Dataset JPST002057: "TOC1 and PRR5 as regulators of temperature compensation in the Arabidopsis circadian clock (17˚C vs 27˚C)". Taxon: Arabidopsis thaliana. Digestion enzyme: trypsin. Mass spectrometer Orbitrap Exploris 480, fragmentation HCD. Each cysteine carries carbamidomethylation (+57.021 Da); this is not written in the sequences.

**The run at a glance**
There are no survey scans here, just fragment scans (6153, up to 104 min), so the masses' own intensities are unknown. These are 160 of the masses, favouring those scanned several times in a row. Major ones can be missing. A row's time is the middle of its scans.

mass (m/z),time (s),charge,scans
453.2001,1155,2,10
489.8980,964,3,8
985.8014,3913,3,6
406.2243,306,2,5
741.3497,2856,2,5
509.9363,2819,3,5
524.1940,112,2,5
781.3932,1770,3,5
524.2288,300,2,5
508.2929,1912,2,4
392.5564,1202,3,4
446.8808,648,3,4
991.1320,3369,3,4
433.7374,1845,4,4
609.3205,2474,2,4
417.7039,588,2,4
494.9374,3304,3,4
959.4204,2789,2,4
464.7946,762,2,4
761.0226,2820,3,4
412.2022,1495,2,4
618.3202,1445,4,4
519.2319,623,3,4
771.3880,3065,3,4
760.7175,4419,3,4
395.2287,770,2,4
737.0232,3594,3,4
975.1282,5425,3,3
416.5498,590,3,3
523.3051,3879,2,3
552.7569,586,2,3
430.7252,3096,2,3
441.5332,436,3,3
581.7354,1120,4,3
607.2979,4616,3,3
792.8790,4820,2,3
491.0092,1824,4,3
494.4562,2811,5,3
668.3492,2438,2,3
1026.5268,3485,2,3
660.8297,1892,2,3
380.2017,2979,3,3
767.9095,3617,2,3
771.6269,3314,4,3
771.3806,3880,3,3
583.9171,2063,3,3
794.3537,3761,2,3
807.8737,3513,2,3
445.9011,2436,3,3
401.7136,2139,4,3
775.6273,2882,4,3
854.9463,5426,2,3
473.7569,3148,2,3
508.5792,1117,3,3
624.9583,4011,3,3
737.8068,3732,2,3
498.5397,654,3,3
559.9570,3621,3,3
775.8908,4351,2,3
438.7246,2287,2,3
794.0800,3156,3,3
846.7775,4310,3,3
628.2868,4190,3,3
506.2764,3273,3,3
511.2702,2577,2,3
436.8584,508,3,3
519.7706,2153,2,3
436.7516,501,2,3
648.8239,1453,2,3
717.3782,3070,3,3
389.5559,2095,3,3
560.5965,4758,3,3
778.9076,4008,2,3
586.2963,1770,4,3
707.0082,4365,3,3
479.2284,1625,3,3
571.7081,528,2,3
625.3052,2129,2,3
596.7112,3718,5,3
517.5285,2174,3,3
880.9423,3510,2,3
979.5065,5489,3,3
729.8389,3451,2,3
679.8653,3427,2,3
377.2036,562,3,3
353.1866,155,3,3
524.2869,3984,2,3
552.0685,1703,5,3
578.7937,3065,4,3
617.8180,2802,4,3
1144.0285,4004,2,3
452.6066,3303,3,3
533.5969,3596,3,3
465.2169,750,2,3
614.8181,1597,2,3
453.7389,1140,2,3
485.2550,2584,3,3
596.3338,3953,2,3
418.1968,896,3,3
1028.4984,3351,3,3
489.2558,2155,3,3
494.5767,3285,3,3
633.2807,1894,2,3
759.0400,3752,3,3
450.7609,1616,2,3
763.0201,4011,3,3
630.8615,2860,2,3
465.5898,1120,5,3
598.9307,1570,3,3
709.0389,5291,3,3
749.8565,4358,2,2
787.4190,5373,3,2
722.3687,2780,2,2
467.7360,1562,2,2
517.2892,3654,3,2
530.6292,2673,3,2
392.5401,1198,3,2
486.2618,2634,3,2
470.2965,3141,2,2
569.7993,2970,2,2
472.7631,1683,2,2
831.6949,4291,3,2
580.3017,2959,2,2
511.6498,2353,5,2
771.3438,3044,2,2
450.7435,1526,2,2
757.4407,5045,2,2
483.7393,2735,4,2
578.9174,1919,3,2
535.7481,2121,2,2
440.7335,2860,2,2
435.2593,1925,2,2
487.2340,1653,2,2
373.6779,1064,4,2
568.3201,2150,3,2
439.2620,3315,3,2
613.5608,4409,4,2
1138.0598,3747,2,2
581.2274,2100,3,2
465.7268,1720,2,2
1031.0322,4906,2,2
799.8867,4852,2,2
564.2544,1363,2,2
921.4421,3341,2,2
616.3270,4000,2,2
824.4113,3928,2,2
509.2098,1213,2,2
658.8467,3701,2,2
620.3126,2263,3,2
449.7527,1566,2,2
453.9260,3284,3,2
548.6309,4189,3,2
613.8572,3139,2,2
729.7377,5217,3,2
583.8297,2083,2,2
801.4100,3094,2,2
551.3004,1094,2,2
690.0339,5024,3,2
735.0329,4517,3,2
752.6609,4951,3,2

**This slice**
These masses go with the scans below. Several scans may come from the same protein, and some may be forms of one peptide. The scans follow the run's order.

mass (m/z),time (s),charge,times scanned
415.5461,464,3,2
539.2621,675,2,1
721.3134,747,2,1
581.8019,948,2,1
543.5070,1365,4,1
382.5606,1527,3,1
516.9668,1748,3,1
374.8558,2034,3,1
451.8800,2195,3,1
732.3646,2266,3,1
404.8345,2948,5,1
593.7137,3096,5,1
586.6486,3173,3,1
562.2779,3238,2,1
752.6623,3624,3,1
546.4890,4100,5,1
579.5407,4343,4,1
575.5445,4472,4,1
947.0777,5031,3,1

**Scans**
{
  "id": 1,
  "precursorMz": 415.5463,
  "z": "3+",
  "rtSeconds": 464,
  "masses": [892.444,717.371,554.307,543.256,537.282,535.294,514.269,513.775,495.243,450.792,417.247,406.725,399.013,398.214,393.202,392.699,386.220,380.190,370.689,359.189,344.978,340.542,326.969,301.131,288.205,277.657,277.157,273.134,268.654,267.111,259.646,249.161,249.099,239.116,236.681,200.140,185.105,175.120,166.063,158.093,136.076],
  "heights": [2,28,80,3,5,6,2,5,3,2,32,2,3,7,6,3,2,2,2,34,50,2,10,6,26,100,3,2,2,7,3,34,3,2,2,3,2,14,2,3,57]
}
Candidate: [Gln->pyro-Glu]-QM[Oxidation]LRYHIER
Probability: 0.90
Assigned peaks:
imm(Y) 136.076
y1-17 158.093
y1 175.120
y4-18^2 268.654
int. YH-28 273.134
y4^2 277.657
int. YH 301.131
y5^2 359.189
y3 417.247
y4-17 537.282
int. YHIE 543.256
y4 554.307
y5 717.371

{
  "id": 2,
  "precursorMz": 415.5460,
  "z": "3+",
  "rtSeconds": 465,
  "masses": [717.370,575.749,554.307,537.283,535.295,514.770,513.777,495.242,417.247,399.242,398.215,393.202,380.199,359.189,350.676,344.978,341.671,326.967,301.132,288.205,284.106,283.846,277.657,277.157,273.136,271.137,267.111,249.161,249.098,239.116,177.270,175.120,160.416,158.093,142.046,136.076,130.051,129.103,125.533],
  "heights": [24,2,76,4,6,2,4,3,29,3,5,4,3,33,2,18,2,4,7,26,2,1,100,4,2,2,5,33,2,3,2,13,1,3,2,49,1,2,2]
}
Same precursor as scan 1 and at about the same time. The peaks in common include that scan's y1, y3, y4, y4^2, y5 and y5^2.
Candidate: [Gln->pyro-Glu]-QM[Oxidation]LRYHIER
Probability: 0.90
Assigned peaks:
imm(Y) 136.076
y1-17 158.093
y1 175.120
int. YH-28 273.136
y4^2 277.657
int. YH 301.132
y5-17^2 350.676
y5^2 359.189
y3 417.247
y4-17 537.283
y4 554.307
y5 717.370

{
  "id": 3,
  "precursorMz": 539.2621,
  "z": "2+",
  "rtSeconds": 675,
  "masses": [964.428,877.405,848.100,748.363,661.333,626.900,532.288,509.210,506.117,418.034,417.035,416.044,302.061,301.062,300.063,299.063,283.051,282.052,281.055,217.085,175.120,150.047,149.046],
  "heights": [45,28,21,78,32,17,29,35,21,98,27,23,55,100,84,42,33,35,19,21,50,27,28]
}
Candidate: LSESEAANTR
Probability: 0.99
Assigned peaks:
y1 175.120
y5 532.288
y6 661.333
y7 748.363
y8 877.405
y9 964.428

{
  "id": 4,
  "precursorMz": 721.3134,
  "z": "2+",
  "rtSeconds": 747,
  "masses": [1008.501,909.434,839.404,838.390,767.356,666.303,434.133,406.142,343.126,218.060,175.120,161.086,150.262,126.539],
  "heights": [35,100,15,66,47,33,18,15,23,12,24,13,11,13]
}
Candidate: TDGCVAATSSESTR
Probability: 0.90
Assigned peaks:
y1 175.120
int. GC 218.060
a4 406.142
b4 434.133
y6 666.303
y7 767.356
y8 838.390
y9 909.434
y10 1008.501

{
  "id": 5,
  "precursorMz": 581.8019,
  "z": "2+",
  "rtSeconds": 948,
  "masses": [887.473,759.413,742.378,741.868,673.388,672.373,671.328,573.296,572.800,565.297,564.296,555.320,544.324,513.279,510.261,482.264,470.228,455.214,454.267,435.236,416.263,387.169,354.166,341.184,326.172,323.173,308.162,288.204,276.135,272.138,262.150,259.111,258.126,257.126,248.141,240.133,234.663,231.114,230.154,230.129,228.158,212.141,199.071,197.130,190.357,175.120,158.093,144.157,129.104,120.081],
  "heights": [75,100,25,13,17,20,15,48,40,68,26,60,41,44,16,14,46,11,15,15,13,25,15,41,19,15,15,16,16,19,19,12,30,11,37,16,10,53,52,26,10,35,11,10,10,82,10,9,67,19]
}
Candidate: QFQSQQQIR
Probability: 0.99
Assigned peaks:
imm(F) 120.081
y1-17 158.093
y1 175.120
a2 248.141
int. QQ 257.126
b2-18 258.126
b2-17 259.111
b2 276.135
y2 288.204
b3-17 387.169
y3 416.263
y7-18^2 435.236
y4 544.324
parent-18^2 572.800
parent-17^2 573.296
y6 759.413
y7 887.473

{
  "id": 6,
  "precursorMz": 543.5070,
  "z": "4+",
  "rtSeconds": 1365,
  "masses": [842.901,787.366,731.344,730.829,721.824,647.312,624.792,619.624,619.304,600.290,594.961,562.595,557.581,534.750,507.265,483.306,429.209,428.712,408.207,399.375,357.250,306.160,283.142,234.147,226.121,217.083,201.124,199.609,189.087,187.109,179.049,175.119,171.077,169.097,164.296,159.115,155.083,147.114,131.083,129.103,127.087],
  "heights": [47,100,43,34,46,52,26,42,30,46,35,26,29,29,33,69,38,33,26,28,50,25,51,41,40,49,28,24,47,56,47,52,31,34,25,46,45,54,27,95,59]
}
Candidate: VSEGPQLENNKDESHCISK
Probability: 0.99
Assigned peaks:
y1-18 129.103
y1 147.114
a2 159.115
b2-18 169.097
b2 187.109
y2 234.147
int. GPQ 283.142
y4 507.265
y15^3 600.290
y16^3 619.304
b12-18^2 647.312
y12-18^2 721.824
y12^2 730.829
y13^2 787.366
y14-17^2 842.901

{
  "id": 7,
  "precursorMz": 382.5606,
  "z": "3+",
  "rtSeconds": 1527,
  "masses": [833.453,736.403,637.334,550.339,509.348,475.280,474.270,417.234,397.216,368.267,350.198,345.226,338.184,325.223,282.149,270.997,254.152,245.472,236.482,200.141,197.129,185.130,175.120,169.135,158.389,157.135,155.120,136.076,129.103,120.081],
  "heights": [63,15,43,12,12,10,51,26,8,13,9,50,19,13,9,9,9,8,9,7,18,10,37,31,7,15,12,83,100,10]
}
Candidate: LAKPVYEAVR
Probability: 0.99
Assigned peaks:
imm(Y) 136.076
a2 157.135
y1 175.120
b2 185.130
b4-17^2 197.129
int. AK 200.141
int. KPV 325.223
y3 345.226
y7^2 417.234
y4 474.270
b5 509.348
y5 637.334
y6 736.403
y7 833.453

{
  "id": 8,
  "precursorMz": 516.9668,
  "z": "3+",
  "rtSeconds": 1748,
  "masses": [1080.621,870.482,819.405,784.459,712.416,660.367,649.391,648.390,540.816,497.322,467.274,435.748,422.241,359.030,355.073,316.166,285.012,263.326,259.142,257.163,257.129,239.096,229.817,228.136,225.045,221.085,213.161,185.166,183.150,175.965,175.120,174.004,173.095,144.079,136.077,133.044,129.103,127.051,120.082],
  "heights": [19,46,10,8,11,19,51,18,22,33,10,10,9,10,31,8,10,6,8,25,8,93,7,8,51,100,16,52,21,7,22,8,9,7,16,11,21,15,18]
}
Candidate: LVQGAPISASQPRPK
Probability: 0.90
Assigned peaks:
y1-18 129.103
a2 185.166
b2 213.161
y8^2 435.748
y4 497.322
y10^2 540.816
y6 712.416
y8 870.482
y10 1080.621

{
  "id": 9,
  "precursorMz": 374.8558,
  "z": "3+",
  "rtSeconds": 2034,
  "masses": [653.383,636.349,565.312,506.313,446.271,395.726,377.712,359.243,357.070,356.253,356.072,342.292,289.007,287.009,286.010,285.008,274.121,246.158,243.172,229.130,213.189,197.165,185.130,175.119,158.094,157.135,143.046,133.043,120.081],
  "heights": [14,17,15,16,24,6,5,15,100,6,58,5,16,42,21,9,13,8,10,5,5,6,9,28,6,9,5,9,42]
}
Candidate: CATHFFIAR
Probability: 0.99
Assigned peaks:
imm(F) 120.081
a1 133.043
y1-17 158.094
y1 175.119
y2-17 229.130
y2 246.158
y3 359.243
y6^2 395.726
y4 506.313
y5-17 636.349
y5 653.383

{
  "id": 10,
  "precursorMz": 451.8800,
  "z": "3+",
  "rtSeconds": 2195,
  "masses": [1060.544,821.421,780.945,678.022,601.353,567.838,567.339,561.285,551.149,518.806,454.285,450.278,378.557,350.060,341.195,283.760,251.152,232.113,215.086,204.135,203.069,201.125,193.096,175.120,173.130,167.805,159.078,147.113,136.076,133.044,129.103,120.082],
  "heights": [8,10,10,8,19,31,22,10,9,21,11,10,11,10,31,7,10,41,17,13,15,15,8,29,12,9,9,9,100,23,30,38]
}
Candidate: CVSDAGYFIHGK
Probability: 0.99
Assigned peaks:
imm(F) 120.082
y1-18 129.103
a1 133.044
imm(Y) 136.076
y1 147.113
int. SD 203.069
y2 204.135
a2 232.113
int. IH 251.152
y3 341.195
y4 454.285
int. YFIH 561.285
y5 601.353
y7 821.421

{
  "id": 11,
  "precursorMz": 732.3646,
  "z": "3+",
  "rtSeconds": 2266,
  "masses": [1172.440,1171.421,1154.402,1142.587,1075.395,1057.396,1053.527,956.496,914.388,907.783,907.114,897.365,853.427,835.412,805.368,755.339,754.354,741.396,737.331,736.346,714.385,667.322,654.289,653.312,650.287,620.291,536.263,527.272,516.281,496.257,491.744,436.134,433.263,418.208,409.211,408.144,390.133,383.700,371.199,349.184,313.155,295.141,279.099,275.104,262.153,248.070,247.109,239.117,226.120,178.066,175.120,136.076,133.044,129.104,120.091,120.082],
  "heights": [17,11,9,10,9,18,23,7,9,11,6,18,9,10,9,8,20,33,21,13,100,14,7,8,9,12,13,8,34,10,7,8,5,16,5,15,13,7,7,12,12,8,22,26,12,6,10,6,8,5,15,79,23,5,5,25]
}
Candidate: THGQTQISFAAPTNPQPSQGK
Probability: 0.90
Assigned peaks:
imm(F) 120.082
y1-18 129.104
b2 239.117
int. PTN-18 295.141
int. PTN 313.155
y7^2 371.199
b7^2 383.700
b8-18^2 418.208
b9-18^2 491.744
y5 516.281
y10^2 527.272
b10^2 536.263
b6 653.312
y7 741.396
b8-18 835.412
b8 853.427
y9 956.496
y10 1053.527
b11 1142.587

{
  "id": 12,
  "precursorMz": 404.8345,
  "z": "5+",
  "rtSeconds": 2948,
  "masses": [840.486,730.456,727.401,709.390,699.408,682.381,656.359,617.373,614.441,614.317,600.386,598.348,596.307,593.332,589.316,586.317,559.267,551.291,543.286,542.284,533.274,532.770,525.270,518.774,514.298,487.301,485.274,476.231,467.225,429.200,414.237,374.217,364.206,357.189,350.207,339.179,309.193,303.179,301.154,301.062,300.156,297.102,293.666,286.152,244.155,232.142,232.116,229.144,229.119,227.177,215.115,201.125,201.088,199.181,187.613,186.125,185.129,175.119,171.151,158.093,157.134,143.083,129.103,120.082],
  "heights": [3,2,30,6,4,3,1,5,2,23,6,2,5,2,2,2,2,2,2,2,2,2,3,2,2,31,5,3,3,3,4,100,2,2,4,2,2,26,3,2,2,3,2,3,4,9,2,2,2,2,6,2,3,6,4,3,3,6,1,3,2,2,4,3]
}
Candidate: LSGKM[Oxidation]IESKPLYVAIAQR
Probability: 0.65
Assigned peaks:
int. AI-28 157.134
y1-17 158.093
y1 175.119
int. AI 185.129
int. GK 186.125
y3^2 187.613
b2 201.125
y4^2 244.155
y2-17 286.152
y2 303.179
y3-17 357.189
y3 374.217
y4 487.301
b5 533.274
b12^2 682.381

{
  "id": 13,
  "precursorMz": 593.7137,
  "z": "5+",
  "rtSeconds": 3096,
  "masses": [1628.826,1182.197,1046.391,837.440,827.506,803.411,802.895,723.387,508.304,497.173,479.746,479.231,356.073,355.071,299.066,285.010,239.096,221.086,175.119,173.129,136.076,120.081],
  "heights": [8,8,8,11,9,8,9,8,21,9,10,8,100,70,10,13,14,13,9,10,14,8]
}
Candidate: GGDLRPTAGNPSLHGSSPILSLNSQPHVR
Probability: 0.60
Assigned peaks:
y1 175.119
y4 508.304
y6 723.387
b17^2 802.895
y7 837.440

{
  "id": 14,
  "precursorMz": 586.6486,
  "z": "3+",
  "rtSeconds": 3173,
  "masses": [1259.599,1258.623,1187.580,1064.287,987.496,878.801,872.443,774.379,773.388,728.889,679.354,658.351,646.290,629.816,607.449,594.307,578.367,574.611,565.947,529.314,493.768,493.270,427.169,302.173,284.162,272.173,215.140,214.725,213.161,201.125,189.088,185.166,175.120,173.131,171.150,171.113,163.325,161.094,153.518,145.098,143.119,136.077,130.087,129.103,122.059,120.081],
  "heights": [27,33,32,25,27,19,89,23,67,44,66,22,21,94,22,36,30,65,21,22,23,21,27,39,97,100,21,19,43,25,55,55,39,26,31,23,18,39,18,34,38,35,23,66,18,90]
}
Candidate: TSLVVASDIVDEKEPR
Probability: 0.99
Assigned peaks:
int. VA-28 143.119
a2 161.094
int. VA 171.113
int. SL-28 173.131
y1 175.120
int. LV-28 185.166
b2 189.088
int. SL 201.125
int. LV 213.161
y2 272.173
b3-18 284.162
b3 302.173
y8^2 493.270
y8^2 isotope 493.768
y4 529.314
y10^2 594.307
y11^2 629.816
y5 658.351
b13^2 679.354
y13^2 728.889
y6 773.388
y7 872.443
y10 1187.580
y11 1258.623

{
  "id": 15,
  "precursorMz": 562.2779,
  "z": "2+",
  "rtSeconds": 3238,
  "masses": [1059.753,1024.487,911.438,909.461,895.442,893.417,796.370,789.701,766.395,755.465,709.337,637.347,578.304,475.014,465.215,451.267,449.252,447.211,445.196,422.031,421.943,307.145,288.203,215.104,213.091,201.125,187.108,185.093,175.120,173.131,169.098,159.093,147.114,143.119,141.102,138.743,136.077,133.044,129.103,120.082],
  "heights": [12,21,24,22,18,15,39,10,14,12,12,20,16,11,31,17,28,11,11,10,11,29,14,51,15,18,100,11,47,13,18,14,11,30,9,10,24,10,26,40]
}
Candidate: VDLSMLGTCK
Probability: 0.99
Assigned peaks:
y1-18 129.103
imm(C(cam)) 133.044
y1 147.114
a2 187.108
b2 215.104
y2 307.145
y4-18 447.211
y4 465.215
y5 578.304
y6 709.337
y7 796.370
y8 909.461
y9 1024.487

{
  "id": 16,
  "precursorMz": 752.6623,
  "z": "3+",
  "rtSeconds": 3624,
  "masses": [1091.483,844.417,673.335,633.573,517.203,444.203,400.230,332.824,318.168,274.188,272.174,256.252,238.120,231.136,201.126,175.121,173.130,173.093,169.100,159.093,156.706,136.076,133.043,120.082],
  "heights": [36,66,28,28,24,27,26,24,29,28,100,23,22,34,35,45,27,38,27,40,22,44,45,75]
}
Candidate: unknown

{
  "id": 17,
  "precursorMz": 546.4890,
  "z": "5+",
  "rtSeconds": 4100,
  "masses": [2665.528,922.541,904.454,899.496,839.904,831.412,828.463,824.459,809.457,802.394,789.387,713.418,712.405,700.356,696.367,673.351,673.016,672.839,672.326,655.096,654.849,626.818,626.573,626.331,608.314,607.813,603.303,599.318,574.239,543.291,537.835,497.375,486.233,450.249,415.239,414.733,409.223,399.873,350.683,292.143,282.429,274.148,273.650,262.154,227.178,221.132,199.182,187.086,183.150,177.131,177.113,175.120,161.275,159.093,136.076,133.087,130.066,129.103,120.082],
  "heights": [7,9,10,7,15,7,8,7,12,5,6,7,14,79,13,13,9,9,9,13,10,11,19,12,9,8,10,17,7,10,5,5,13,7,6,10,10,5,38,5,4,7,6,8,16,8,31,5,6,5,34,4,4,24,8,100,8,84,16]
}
Candidate: ILVDRDPIKTSFEEWAKPGHFSR
Probability: 0.99
Assigned peaks:
imm(F) 120.082
imm(W) 159.093
y1 175.120
a2 199.182
b2 227.178
y2 262.154
y4^2 273.650
int. PGH 292.143
y6^2 350.683
y3 409.223
y7^2 414.733
y8^2 450.249
int. VDRD 486.233
y9^2 543.291
y5 603.303
y10^2 607.813
y10^2 isotope 608.314
y11^2 672.326
y17^3 673.016
y17^3 isotope 673.351
y6 700.356
b6 712.405
y13^2 789.387
b7 809.457
y7 828.463
y14^2 839.904
y8 899.496
b8 922.541

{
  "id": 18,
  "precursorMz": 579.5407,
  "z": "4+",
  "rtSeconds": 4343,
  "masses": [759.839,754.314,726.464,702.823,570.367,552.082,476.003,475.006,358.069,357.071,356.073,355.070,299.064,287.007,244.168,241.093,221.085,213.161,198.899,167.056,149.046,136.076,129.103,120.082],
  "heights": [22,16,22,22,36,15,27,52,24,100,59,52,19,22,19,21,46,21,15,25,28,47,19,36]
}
Candidate: RKDGVFM[Oxidation]YFEDNAGVIVNPK
Probability: 0.90
Assigned peaks:
imm(F) 120.082
y1-18 129.103
imm(Y) 136.076
y2 244.168
y5 570.367
b11^2 702.823
y7 726.464
b12^2 759.839

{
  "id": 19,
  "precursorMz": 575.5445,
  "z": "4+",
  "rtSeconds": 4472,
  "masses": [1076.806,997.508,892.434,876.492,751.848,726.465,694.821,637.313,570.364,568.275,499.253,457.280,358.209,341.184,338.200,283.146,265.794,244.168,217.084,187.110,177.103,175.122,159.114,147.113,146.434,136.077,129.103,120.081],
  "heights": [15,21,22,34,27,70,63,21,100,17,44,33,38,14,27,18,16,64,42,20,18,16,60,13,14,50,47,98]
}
Against scan 18, the neutral mass is about 15.98 Da lighter. Recurring here: scan 18's y2, y5 and y7. Moved by the same mass, divided by the ion's charge: that scan's b11^2 to 694.821, b12^2 to 751.848.
Candidate: RKDGVFMYFEDNAGVIVNPK
Probability: 0.99
Assigned peaks:
imm(F) 120.081
y1-18 129.103
imm(Y) 136.077
y1 147.113
y2 244.168
y3-17 341.184
y3 358.209
y4 457.280
b8^2 499.253
y5 570.364
b10^2 637.313
b11^2 694.821
y7 726.465
b12^2 751.848
b8 997.508

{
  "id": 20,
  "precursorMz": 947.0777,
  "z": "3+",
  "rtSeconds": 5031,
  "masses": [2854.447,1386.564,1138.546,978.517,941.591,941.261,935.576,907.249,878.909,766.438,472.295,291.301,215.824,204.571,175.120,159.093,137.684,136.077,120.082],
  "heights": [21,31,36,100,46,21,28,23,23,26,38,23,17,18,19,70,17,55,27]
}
Candidate: SPEPLHYDDGSGMWECPDFFPVTR
Probability: 0.90
Assigned peaks:
imm(F) 120.082
imm(Y) 136.077
imm(W) 159.093
y1 175.120
y4 472.295
y6 766.438
y8 978.517
y9 1138.546
b13 1386.564

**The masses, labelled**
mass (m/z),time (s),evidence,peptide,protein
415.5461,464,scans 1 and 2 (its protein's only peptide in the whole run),[Gln->pyro-Glu]-QM[Oxidation]LRYHIER,PUM-HD domain-containing protein (A0A654G7I4) (rests on one peptide)
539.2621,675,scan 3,LSESEAANTR,MATH domain-containing protein (A0A384KF20)
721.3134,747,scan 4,TDGCVAATSSESTR,MATH domain-containing protein (A0A384KF20)
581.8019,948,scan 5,QFQSQQQIR,TKL
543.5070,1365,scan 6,VSEGPQLENNKDESHCISK,TKL
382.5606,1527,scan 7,LAKPVYEAVR,MOJ9.20
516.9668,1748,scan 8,LVQGAPISASQPRPK,TKL
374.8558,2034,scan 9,CATHFFIAR,TKL
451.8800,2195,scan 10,CVSDAGYFIHGK,PAE7 (or a close relative)
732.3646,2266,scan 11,THGQTQISFAAPTNPQPSQGK,TKL
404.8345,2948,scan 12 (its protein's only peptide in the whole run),LSGKM[Oxidation]IESKPLYVAIAQR (uncertain),"PAB2, if the peptide is right (rests on one peptide)"
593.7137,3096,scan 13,GGDLRPTAGNPSLHGSSPILSLNSQPHVR (uncertain),"TKL, if the peptide is right"
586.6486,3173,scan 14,TSLVVASDIVDEKEPR,TKL
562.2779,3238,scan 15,VDLSMLGTCK,CPN60
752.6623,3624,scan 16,no label,-
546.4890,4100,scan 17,ILVDRDPIKTSFEEWAKPGHFSR,psaA
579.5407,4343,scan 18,RKDGVFM[Oxidation]YFEDNAGVIVNPK,RPL23A
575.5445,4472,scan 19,RKDGVFMYFEDNAGVIVNPK,RPL23A
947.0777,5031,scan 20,SPEPLHYDDGSGMWECPDFFPVTR,CWINV1

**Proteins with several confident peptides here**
- Scans 3 and 4: 2 peptides of MATH domain-containing protein (AXX17_At2g21090, A0A384KF20). These scans cover residues 863-876 and 1392-1401 of its 1674 residues.
- Scans 5, 6, 8, 9, 11 and 14: 6 peptides of TIC-like protein (TKL, F4J0W8). These scans cover residues 250-284, 422-436, 438-446 and 871-900 of its 978 residues. Scan 13 may belong here too.